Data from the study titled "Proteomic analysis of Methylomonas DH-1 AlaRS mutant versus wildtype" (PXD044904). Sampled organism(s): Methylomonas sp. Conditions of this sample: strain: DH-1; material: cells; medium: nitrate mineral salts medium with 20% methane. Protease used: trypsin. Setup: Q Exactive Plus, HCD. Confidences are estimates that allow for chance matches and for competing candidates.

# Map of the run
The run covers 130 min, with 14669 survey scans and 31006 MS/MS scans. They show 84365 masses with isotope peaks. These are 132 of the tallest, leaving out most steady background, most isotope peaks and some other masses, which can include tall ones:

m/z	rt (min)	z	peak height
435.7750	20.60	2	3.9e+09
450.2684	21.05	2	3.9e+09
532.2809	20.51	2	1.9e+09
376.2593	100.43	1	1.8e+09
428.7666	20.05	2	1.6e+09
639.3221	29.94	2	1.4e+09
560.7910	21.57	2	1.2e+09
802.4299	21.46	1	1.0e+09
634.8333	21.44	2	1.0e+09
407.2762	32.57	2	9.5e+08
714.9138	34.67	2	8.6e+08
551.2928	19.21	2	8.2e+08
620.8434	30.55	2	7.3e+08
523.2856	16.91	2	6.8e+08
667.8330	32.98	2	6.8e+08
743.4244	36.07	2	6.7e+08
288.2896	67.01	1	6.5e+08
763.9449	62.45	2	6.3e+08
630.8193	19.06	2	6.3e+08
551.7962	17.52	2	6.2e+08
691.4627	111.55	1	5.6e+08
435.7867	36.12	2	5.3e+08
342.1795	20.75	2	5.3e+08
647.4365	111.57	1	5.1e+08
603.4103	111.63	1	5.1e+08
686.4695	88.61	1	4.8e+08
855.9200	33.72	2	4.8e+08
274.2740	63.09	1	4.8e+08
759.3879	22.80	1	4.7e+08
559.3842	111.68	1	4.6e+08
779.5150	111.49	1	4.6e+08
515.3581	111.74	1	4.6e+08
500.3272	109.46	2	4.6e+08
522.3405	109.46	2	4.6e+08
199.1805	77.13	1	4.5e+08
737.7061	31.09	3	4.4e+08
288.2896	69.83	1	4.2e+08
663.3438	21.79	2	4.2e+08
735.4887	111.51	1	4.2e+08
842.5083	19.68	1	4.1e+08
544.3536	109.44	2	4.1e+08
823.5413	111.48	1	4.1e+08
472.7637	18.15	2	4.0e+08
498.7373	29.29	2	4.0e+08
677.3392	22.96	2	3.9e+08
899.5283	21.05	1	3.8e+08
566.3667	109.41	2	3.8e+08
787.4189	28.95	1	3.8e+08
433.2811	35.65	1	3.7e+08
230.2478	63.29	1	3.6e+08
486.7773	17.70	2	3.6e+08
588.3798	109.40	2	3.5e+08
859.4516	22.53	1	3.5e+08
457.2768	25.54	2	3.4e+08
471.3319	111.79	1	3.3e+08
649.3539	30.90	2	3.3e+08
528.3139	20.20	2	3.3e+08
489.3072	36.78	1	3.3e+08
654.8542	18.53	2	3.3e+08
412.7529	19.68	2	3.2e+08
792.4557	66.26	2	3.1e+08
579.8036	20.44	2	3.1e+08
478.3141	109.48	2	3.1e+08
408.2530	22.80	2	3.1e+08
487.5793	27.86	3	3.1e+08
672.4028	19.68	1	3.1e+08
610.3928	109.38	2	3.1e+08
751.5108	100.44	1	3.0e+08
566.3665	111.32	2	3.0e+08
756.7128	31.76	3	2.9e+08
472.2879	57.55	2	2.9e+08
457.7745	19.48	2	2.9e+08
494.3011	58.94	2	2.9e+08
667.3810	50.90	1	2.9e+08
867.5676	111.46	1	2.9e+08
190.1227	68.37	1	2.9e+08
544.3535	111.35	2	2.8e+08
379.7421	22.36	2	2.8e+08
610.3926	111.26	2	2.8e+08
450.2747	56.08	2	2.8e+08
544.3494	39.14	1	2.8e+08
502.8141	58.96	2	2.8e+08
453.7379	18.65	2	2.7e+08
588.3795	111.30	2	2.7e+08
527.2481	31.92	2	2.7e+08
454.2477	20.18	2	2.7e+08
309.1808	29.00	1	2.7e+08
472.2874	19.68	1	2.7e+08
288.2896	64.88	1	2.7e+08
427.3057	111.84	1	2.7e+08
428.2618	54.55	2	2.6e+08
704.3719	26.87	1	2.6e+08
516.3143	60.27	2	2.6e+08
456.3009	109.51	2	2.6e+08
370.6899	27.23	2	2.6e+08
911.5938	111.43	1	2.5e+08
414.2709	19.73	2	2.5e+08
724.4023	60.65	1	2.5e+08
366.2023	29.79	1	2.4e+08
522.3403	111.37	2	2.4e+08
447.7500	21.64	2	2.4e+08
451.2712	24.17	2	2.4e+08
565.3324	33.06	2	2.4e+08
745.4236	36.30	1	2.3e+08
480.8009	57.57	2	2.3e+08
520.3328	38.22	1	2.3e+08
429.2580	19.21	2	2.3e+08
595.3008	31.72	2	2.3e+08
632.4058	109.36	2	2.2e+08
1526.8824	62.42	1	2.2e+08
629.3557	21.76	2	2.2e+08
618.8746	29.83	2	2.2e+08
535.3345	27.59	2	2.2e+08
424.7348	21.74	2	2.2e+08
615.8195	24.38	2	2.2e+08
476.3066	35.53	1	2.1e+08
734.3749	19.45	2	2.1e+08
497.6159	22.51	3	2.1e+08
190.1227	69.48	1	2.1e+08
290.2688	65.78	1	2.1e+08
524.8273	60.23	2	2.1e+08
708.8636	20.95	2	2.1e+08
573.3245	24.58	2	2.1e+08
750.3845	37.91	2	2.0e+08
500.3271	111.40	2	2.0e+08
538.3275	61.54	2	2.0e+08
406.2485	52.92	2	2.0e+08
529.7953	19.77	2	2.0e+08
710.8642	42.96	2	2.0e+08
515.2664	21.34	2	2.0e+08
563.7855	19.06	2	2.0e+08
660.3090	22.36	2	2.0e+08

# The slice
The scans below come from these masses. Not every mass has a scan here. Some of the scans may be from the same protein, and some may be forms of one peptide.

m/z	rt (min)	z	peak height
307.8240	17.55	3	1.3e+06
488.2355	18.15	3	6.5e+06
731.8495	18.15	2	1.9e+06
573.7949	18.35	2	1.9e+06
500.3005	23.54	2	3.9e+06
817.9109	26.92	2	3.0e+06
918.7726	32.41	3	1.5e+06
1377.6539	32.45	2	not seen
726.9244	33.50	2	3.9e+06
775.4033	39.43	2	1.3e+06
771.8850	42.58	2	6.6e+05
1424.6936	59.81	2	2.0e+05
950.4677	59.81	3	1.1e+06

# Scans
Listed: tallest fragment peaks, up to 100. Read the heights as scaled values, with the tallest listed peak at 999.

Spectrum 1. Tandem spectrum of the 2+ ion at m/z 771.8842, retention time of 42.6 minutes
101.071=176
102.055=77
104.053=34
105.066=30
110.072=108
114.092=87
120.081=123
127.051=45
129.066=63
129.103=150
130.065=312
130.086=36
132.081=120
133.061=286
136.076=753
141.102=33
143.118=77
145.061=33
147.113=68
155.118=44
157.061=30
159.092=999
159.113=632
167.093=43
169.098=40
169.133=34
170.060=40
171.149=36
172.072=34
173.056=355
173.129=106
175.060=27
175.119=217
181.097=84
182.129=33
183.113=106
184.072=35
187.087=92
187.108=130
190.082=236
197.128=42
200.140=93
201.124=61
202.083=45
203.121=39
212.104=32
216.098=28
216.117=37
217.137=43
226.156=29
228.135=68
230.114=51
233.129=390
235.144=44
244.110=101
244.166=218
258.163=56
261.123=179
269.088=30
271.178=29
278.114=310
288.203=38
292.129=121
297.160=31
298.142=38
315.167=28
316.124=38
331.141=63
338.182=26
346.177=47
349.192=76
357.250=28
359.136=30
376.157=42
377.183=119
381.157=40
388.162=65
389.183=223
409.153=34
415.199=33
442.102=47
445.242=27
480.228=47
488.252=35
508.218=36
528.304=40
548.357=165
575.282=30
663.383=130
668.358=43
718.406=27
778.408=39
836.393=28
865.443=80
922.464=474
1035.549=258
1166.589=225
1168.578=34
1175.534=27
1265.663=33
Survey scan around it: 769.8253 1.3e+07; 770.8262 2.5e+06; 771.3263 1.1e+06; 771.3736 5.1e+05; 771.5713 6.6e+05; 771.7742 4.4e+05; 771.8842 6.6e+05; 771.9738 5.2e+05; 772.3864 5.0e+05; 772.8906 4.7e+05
Candidates, best first:
* GGYVMLGSDDFLLR | 99%
Ion assignments:
y1	175.119
y2	288.203
y4	548.357
y5	663.383
y6	778.408
y7	865.443
y8	922.464
y9	1035.549
y10	1166.589
y11	1265.663
b3	278.114
b4	377.183
y2-NH3	271.178
y10-NH3++	575.282
internal-MLGS	389.183
immonium M	104.053
immonium F	120.081
immonium Y	136.076

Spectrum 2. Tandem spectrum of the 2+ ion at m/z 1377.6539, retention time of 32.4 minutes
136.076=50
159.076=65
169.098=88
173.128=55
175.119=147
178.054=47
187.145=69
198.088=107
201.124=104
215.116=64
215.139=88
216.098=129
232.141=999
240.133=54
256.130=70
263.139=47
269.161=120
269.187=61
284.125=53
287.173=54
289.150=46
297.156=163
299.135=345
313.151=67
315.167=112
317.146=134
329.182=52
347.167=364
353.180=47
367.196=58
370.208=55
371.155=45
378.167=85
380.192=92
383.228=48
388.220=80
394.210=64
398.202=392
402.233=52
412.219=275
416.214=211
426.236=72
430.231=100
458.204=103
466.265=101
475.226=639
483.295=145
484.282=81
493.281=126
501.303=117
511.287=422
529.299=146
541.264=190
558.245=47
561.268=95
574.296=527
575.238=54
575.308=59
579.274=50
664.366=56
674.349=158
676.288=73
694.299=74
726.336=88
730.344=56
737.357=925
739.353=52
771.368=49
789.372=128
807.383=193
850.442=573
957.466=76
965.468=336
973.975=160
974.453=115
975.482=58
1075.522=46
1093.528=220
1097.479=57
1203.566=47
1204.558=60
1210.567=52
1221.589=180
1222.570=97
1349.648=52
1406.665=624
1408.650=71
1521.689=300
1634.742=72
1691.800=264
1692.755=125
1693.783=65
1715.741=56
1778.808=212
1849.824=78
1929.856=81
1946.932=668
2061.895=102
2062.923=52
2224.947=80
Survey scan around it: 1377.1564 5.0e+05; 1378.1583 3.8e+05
Candidates, best first:
* LTGGTVYDPASGIDGQQQDIYVQDGR as its M+1 isotope | 99%
Ion assignments:
y1	175.119
y2	232.141
y3	347.167
y4	475.226
y5	574.296
y6	737.357
y7	850.442
y8	965.468
y9	1093.528
y10	1221.589
y11	1349.648
y12	1406.665
y13	1521.689
y15	1691.800
y18	1946.932
y18++	973.975
b2	215.139
b4	329.182
b5	430.231
b6	529.299
b8	807.383
b10	975.482
y2-NH3	215.116
y4-NH3	458.204
y9-H2O	1075.522
y10-H2O	1203.566
y10-NH3	1204.558
b5-H2O	412.219
b6-H2O	511.287
b7-H2O	674.349
b8-H2O	789.372
b10-H2O	957.466
a2	187.145
a5	402.233
a6	501.303
internal-TG	159.076
internal-PA	169.098
internal-TV-CO	173.128
internal-TGG-H2O	198.088
internal-TV	201.124
internal-TGG	216.098
internal-PAS	256.130
internal-VY	263.139
internal-DPA	284.125
internal-PASG	313.151
internal-GGTV	315.167
internal-TGGT	317.146
internal-DPAS	371.155
internal-VYD	378.167
internal-PASGI	426.236
internal-PASGID	541.264
immonium Y	136.076

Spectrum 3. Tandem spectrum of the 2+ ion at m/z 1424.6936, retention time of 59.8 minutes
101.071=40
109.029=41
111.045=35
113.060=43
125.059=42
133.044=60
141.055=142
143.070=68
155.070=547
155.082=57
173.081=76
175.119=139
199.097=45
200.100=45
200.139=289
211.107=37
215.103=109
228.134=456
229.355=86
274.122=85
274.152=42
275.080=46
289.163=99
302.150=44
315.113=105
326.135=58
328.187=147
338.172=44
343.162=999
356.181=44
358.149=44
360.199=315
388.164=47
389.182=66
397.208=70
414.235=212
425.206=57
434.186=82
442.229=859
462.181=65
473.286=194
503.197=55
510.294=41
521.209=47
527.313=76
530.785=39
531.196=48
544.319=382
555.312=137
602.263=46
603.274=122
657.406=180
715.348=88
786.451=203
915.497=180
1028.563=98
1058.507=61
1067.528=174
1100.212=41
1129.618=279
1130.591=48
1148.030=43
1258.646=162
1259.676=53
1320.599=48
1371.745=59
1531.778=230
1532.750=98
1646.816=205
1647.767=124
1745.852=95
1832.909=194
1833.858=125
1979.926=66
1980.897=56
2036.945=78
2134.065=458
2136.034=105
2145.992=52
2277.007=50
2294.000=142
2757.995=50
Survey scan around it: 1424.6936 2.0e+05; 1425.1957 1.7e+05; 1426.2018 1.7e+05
Candidates, best first:
* NIDVIC[Carbamidomethyl]PGFSVDC[Carbamidomethyl]LETLEEIALANR | 95%
Ion assignments:
y1	175.119
y2	289.163
y3	360.199
y4	473.286
y5	544.319
y6	657.406
y7	786.451
y8	915.497
y9	1028.563
y10	1129.618
y11	1258.646
y12	1371.745
y13	1531.778
y14	1646.816
y15	1745.852
y16	1832.909
y19	2134.065
y19++	1067.528
b2	228.134
b3	343.162
b4	442.229
b5	555.312
b6	715.348
y19-H2O++	1058.507
b2-NH3	211.107
b3-NH3	326.135
b4-NH3	425.206
a2	200.139
a4	414.235
internal-PG	155.082
internal-DV	215.103
internal-IC[Carbamidomethyl]	274.122
internal-PGF	302.150
internal-C[Carbamidomethyl]PG	315.113
internal-IDV	328.187
internal-PGFS	389.182
internal-C[Carbamidomethyl]PGF	462.181
internal-PGFSVD	603.274
immonium C(cam)	133.044

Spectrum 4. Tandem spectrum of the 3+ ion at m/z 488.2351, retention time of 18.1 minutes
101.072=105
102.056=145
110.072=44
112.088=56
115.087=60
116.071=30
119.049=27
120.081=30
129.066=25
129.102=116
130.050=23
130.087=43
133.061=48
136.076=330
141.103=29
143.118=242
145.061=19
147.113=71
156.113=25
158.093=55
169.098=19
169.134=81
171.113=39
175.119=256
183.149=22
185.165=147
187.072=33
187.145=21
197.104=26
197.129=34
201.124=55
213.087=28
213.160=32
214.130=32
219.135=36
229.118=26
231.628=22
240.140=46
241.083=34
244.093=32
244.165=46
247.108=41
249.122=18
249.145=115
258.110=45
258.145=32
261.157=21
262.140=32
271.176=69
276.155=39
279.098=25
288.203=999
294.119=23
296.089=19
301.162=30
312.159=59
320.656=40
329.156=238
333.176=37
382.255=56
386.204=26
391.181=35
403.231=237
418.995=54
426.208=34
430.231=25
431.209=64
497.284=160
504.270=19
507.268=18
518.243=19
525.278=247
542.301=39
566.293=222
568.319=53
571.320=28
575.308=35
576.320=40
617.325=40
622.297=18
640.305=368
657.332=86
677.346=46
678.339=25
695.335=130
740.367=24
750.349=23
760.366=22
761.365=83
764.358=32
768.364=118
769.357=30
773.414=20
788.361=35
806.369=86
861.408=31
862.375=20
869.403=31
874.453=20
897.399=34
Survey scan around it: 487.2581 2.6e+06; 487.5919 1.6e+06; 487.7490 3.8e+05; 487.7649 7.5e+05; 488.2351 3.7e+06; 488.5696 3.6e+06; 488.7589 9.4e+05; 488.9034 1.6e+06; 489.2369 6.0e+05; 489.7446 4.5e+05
Candidates, best first:
* DGRPVDQEYDLR | 99%
Ion assignments:
y1	175.119
y2	288.203
y3	403.231
y4	566.293
y5	695.335
b3	329.156
b4	426.208
b5	525.278
b6	640.305
b6++	320.656
b7	768.364
b8	897.399
y1-NH3	158.093
y2-NH3	271.176
y3-NH3	386.204
y6-NH3	806.369
b5-H2O	507.268
b6-H2O	622.297
b7-H2O	750.349
a2	145.061
a3	301.162
a5	497.284
a7	740.367
internal-PV-CO	169.134
internal-PV	197.129
internal-DL-CO	201.124
internal-GR	214.130
internal-DL	229.118
internal-DQ	244.093
internal-QE	258.110
internal-YD	279.098
immonium Q	101.072
immonium E	102.056
immonium R-NH3	112.088
immonium Y	136.076

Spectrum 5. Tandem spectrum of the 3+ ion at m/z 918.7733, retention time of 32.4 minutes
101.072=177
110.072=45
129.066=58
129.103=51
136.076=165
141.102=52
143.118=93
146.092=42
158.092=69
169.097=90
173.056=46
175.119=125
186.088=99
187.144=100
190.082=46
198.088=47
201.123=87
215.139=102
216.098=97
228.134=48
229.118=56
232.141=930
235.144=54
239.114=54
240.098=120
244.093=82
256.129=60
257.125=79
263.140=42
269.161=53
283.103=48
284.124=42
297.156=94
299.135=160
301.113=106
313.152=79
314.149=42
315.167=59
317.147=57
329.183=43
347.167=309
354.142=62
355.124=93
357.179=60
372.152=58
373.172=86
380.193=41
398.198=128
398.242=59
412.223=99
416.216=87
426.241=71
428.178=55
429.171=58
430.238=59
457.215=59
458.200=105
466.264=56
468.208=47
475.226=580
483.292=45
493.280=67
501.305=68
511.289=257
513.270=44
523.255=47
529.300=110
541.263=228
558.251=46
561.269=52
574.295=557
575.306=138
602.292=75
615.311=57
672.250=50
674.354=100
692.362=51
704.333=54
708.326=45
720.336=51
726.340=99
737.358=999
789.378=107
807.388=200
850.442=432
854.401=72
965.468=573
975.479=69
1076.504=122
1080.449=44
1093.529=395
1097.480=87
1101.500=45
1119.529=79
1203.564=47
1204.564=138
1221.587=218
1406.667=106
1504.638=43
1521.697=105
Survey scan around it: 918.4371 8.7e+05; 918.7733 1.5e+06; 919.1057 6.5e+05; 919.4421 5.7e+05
Candidates, best first:
* LTGGTVYDPASGIDGQQQDIYVQDGR as its M+1 isotope | 99%
Ion assignments:
y1	175.119
y2	232.141
y3	347.167
y4	475.226
y5	574.295
y6	737.358
y7	850.442
y8	965.468
y9	1093.529
y10	1221.587
y12	1406.667
y13	1521.697
b2	215.139
b4	329.183
b6	529.300
b7	692.362
b8	807.388
b10	975.479
b12	1119.529
y1-NH3	158.092
y4-H2O	457.215
y4-NH3	458.200
y6-NH3	720.336
y9-NH3	1076.504
y10-NH3	1204.564
y10-H2O++	602.292
b5-H2O	412.223
b6-H2O	511.289
b7-H2O	674.354
b8-H2O	789.378
a2	187.144
a6	501.305
internal-PA-CO	141.102
internal-PA	169.097
internal-DG	173.056
internal-GQ	186.088
internal-TGG-H2O	198.088
internal-TV	201.123
internal-TGG	216.098
internal-VQ	228.134
internal-ID	229.118
internal-VY-CO	235.144
internal-QD	244.093
internal-PAS	256.129
internal-QQ	257.125
internal-VY	263.140
internal-DPA	284.124
internal-DGQ	301.113
internal-PASG	313.152
internal-GQQ	314.149
internal-GGTV	315.167
internal-TGGT	317.147
internal-QDI	357.179
internal-QQD	372.152
internal-SGID	373.172
internal-DGQQ	429.171
internal-PASGID	541.263
immonium Q	101.072
immonium Y	136.076

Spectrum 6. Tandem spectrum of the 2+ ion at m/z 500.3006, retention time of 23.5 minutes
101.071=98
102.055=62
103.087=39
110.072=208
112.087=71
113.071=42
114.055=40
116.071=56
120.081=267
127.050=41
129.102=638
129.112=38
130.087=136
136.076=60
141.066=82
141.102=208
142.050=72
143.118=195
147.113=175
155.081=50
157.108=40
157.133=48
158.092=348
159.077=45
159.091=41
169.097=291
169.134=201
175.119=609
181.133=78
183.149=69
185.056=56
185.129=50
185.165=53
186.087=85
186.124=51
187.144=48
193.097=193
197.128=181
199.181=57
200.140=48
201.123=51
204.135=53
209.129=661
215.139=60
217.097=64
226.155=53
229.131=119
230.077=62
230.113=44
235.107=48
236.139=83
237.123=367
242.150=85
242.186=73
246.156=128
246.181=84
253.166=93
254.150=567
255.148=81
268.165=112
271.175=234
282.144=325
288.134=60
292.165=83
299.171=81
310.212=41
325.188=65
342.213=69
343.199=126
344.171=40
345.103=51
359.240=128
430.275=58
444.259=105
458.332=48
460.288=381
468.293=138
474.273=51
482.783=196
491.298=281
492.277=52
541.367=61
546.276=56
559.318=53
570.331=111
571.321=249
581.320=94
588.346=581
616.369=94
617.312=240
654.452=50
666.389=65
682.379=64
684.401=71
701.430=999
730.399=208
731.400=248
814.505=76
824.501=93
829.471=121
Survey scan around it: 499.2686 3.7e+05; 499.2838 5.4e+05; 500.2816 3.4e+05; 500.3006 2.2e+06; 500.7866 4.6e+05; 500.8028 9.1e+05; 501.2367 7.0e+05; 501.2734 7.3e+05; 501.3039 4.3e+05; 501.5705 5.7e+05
Candidates, best first:
* [Carbamidomethyl]-QILQTLAR | 90%
Ion assignments:
y1	175.119
y2	246.156
y3	359.240
y4	460.288
y5	588.346
y6	701.430
b1	186.087
b2	299.171
y1-H2O	157.108
y2-NH3	229.131
y3-NH3	342.213
y5-H2O	570.331
y5-NH3	571.321
y6-NH3	684.401
b2-NH3	282.144
a1	158.092
a2	271.175
p-H2O++	491.298
internal-LQT-H2O	325.188
internal-LQT	343.199
immonium Q	101.071
immonium R-NH3	112.087
immonium R	129.112

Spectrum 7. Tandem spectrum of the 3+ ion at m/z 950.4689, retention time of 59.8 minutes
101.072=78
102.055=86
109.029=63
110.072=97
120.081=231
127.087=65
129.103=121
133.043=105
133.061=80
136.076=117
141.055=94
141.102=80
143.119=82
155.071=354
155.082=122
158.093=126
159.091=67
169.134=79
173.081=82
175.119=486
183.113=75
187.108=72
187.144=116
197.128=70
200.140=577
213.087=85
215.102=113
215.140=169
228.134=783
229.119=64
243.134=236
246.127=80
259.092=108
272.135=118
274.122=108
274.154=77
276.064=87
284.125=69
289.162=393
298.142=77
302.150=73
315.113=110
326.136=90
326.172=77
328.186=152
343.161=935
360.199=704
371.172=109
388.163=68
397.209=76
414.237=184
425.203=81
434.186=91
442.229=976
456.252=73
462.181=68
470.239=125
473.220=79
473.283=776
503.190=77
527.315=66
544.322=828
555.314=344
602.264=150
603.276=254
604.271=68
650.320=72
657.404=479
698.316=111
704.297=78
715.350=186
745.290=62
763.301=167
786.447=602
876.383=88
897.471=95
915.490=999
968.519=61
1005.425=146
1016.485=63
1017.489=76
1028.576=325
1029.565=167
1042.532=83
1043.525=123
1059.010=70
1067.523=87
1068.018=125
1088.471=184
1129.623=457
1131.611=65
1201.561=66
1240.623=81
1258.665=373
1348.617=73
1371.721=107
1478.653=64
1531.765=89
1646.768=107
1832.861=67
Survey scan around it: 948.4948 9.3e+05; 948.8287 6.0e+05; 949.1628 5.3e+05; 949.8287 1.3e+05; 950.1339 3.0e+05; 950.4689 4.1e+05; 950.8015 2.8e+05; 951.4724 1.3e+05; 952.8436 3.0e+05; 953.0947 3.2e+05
Candidates, best first:
* NIDVIC[Carbamidomethyl]PGFSVDC[Carbamidomethyl]LETLEEIALANR as its M+1 isotope | 50%
* NIDVLC[Carbamidomethyl]PGFSVDC[Carbamidomethyl]LETLEEIAIANR as its M+1 isotope | 50%
These differ only by I and L, which have the same mass.
Ion assignments, assuming the first:
y1	175.119
y2	289.162
y3	360.199
y4	473.283
y5	544.322
y6	657.404
y7	786.447
y8	915.490
y9	1028.576
y10	1129.623
y11	1258.665
y13	1531.765
y19++	1067.523
b2	228.134
b3	343.161
b4	442.229
b5	555.314
b6	715.350
b9	1016.485
y1-NH3	158.093
y2-NH3	272.135
y4-NH3	456.252
y8-H2O	897.471
y19-NH3++	1059.010
b3-NH3	326.136
b4-NH3	425.203
b6-NH3	698.316
a2	200.140
a4	414.237
a5	527.315
internal-PG-CO	127.087
internal-PG	155.082
internal-SV	187.108
internal-TL-CO	187.144
internal-TL-H2O	197.128
internal-DV	215.102
internal-TL	215.140
internal-ID	229.119
internal-LE	243.134
internal-IC[Carbamidomethyl]-CO	246.127
internal-EE	259.092
internal-IC[Carbamidomethyl]	274.122
internal-DC[Carbamidomethyl]	276.064
internal-PGF	302.150
internal-C[Carbamidomethyl]PG	315.113
internal-IDV	328.186
internal-IC[Carbamidomethyl]P	371.172
internal-C[Carbamidomethyl]PGF	462.181
internal-PGFSVD	603.276
immonium E	102.055
immonium F	120.081
immonium C(cam)	133.043
b9 13C	1017.489
y19++ 13C	1068.018

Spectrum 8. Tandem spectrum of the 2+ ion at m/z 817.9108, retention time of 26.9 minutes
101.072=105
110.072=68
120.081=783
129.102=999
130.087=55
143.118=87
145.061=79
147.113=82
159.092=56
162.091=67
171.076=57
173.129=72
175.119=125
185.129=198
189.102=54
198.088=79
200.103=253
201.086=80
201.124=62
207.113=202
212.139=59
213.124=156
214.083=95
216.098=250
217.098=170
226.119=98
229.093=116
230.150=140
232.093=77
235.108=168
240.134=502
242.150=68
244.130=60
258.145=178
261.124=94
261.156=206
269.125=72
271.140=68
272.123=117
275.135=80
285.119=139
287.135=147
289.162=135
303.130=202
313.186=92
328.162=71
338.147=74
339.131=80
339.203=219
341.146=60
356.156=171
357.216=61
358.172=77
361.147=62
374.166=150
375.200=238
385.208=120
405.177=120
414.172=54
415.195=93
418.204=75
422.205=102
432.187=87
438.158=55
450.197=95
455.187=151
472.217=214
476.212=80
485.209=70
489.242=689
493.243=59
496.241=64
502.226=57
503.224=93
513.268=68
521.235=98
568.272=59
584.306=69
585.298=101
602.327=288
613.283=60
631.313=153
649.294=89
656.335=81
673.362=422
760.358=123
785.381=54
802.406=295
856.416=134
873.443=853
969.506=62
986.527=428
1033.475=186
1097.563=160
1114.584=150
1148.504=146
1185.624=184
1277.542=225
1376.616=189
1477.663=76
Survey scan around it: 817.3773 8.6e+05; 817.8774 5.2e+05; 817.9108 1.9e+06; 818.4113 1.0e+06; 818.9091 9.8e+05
Candidates, best first:
* FSSGAAQIAEAINNNK | 99%
Ion assignments:
y1	147.113
y2	261.156
y3	375.200
y4	489.242
y5	602.327
y6	673.362
y7	802.406
y8	873.443
y9	986.527
y10	1114.584
y11	1185.624
b2	235.108
b5	450.197
b6	521.235
b7	649.294
y1-H2O	129.102
y1-NH3	130.087
y2-NH3	244.130
y3-NH3	358.172
y4-NH3	472.217
y5-NH3	585.298
y6-NH3	656.335
y7-NH3	785.381
y8-NH3	856.416
y9-NH3	969.506
y10-NH3	1097.563
y11-H2O++	584.306
b2-H2O	217.098
b4-H2O	361.147
b5-H2O	432.187
b6-H2O	503.224
a2	207.113
a5	422.205
a6	493.243
internal-SG	145.061
internal-IA	185.129
internal-SGA-H2O	198.088
internal-AQ	200.103
internal-AE	201.086
internal-SSG-H2O	214.083
internal-SGA	216.098
internal-NN	229.093
internal-SSG	232.093
internal-QI	242.150
internal-AAQ	271.140
internal-AEA	272.123
internal-SGAA	287.135
internal-SSGA	303.130
internal-AQI	313.186
internal-GAAQ	328.162
internal-IAEA	385.208
immonium Q	101.072
immonium F	120.081

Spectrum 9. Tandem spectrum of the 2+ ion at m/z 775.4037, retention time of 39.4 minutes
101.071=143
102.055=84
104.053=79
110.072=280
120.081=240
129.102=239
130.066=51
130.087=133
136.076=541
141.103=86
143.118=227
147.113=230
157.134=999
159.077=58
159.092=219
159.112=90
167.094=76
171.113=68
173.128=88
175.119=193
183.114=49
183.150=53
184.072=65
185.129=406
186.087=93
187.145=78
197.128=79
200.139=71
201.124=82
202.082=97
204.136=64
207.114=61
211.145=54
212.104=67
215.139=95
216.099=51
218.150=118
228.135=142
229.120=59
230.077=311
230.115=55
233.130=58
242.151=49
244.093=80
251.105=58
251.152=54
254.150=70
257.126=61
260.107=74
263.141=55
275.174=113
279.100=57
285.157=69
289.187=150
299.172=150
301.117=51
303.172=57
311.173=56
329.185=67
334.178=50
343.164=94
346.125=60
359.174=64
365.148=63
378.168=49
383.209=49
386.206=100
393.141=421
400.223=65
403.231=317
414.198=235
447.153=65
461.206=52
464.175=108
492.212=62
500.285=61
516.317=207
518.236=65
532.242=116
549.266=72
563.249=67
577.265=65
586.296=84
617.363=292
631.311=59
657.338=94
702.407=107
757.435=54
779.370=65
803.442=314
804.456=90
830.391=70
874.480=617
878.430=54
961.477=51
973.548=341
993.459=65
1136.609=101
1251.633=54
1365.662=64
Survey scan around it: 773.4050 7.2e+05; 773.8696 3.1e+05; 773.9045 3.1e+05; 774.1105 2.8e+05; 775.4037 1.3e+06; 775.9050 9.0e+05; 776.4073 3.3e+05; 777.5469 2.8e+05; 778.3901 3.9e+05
Candidates, best first:
* AINDYVAWTLNAAK | 99%
Ion assignments:
y1	147.113
y2	218.150
y3	289.187
y4	403.231
y5	516.317
y6	617.363
y7	803.442
y8	874.480
y9	973.548
y10	1136.609
y11	1251.633
b2	185.129
b3	299.172
b4	414.198
b5	577.265
y1-H2O	129.102
y1-NH3	130.087
y2-H2O	200.139
y2-NH3	201.124
y4-NH3	386.206
a2	157.134
a5	549.266
internal-VA-CO	143.118
internal-VA	171.113
internal-NA	186.087
internal-TL-CO	187.145
internal-TL-H2O	197.128
internal-ND-CO	202.082
internal-TL	215.139
internal-IN	228.135
internal-ND	230.077
internal-DY-CO	251.105
internal-NAA	257.126
internal-YV	263.141
internal-DY	279.100
internal-TLN-H2O	311.173
internal-TLN	329.185
internal-YVA	334.178
internal-IND	343.164
internal-AWT	359.174
internal-DYV	378.168
internal-NDY	393.141
internal-TLNA	400.223
internal-NDYV	492.212
immonium Y	136.076
immonium W	159.092

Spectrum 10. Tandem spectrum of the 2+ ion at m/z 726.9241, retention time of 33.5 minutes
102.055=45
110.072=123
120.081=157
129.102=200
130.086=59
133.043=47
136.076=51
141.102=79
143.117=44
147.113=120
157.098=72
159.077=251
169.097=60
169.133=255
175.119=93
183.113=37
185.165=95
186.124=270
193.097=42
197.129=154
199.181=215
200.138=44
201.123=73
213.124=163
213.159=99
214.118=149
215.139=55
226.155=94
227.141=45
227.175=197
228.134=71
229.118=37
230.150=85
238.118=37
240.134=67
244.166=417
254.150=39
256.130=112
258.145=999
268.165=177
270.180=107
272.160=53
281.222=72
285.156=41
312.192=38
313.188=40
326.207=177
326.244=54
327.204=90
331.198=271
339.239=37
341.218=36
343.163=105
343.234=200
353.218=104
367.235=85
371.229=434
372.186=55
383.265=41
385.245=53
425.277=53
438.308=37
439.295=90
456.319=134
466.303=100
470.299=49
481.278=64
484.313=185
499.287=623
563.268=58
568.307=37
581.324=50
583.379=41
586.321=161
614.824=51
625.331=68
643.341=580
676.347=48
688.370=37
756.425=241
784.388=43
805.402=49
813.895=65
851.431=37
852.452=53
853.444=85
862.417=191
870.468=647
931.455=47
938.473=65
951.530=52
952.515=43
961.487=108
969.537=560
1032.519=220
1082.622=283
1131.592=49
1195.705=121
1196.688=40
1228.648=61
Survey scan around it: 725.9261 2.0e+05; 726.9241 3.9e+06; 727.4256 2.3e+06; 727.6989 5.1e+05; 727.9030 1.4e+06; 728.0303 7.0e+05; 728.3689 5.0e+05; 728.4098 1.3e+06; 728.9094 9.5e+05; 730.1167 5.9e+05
Candidates, best first:
* TGVLLVNLGSPASPK | 99%
Ion assignments:
y1	147.113
y2	244.166
y3	331.198
y5	499.287
y6	586.321
y7	643.341
y8	756.425
y9	870.468
y10	969.537
y11	1082.622
y12	1195.705
b2	159.077
b3	258.145
b4	371.229
b5	484.313
b6	583.379
y1-H2O	129.102
y1-NH3	130.086
y2-H2O	226.155
y2-NH3	227.141
y3-H2O	313.188
y5-H2O	481.278
y6-H2O	568.307
y7-H2O	625.331
y9-H2O	852.452
y9-NH3	853.444
y10-H2O	951.530
y10-NH3	952.515
b3-H2O	240.134
b4-H2O	353.218
b5-H2O	466.303
a3	230.150
a4	343.234
a5	456.319
internal-PA-CO	141.102
internal-GV	157.098
internal-PA	169.097
internal-VL-CO	185.165
internal-VN-CO	186.124
internal-NL-CO	200.138
internal-VL	213.159
internal-VN	214.118
internal-NL	228.134
internal-SPA-H2O	238.118
internal-SPA	256.130
internal-GVL	270.180
internal-NLG	285.156
internal-VLL	326.244
internal-LVN	327.204
internal-SPAS	343.163
internal-NLGS	372.186
internal-GVLL	383.265
Likely interfering peptide: LLPVAVGELGEETK/2 at m/z 727.91, with b2 227.175, y5 563.268, y6 676.347, y8 862.417, y9 961.487, y10 1032.519, y11 1131.592, y12 1228.648

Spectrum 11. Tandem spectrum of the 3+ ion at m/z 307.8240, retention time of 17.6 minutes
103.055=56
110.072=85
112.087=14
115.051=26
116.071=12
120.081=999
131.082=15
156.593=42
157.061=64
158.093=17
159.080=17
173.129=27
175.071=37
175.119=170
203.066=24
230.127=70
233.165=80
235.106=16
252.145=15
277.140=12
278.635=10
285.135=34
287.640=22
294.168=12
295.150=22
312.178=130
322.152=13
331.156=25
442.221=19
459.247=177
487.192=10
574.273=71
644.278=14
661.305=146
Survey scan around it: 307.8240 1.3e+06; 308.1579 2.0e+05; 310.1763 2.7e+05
Candidates, best first:
* FISDFHR | 99%
Ion assignments:
y1	175.119
y2	312.178
y2++	156.593
y3	459.247
y3++	230.127
y4	574.273
y4++	287.640
y5	661.305
y5++	331.156
y1-NH3	158.093
y2-H2O	294.168
y2-NH3	295.150
y3-NH3	442.221
y4-H2O++	278.635
y5-NH3	644.278
y5-H2O++	322.152
a2	233.165
internal-SD-CO	175.071
internal-SD	203.066
internal-FH	285.135
internal-SDFH	487.192
immonium H	110.072
immonium R-NH3	112.087
immonium F	120.081

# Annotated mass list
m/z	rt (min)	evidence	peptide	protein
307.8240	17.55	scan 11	FISDFHR	hemH
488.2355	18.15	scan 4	DGRPVDQEYDLR	Formylmethanofuran dehydrogenase subunit A (A0A291IEY9)
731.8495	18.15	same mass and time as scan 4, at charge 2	DGRPVDQEYDLR	Formylmethanofuran dehydrogenase subunit A (A0A291IEY9)
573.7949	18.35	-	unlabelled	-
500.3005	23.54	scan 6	[Carbamidomethyl]-QILQTLAR	Formylmethanofuran dehydrogenase subunit A (A0A291IEY9)
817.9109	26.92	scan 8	FSSGAAQIAEAINNNK	Formylmethanofuran dehydrogenase subunit A (A0A291IEY9)
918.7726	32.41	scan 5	LTGGTVYDPASGIDGQQQDIYVQDGR as its M+1 isotope	Formylmethanofuran dehydrogenase subunit A (A0A291IEY9)
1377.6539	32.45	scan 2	LTGGTVYDPASGIDGQQQDIYVQDGR as its M+1 isotope	Formylmethanofuran dehydrogenase subunit A (A0A291IEY9)
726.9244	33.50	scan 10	TGVLLVNLGSPASPK	hemH
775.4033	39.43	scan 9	AINDYVAWTLNAAK	Formylmethanofuran dehydrogenase subunit A (A0A291IEY9)
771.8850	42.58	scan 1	GGYVMLGSDDFLLR	Formylmethanofuran dehydrogenase subunit A (A0A291IEY9)
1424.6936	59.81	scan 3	NIDVIC[Carbamidomethyl]PGFSVDC[Carbamidomethyl]LETLEEIALANR	hemH
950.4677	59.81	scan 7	NIDVIC[Carbamidomethyl]PGFSVDC[Carbamidomethyl]LETLEEIALANR as its M+1 isotope (I or L uncertain)	hemH

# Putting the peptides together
- Scans 1, 2, 4, 5, 6, 8 and 9: 6 peptides of Formylmethanofuran dehydrogenase subunit A (A1356_06680, A0A291IEY9, Methylomonas koyamae). These scans cover residues 5-30, 37-48, 142-155, 165-178, 215-222 and 279-294 of its 554 residues.
- Scans 3, 7, 10 and 11: 3 peptides of Ferrochelatase (hemH, A0A291IHD3, Methylomonas koyamae). These scans cover residues 9-23, 163-169 and 266-290 of its 325 residues.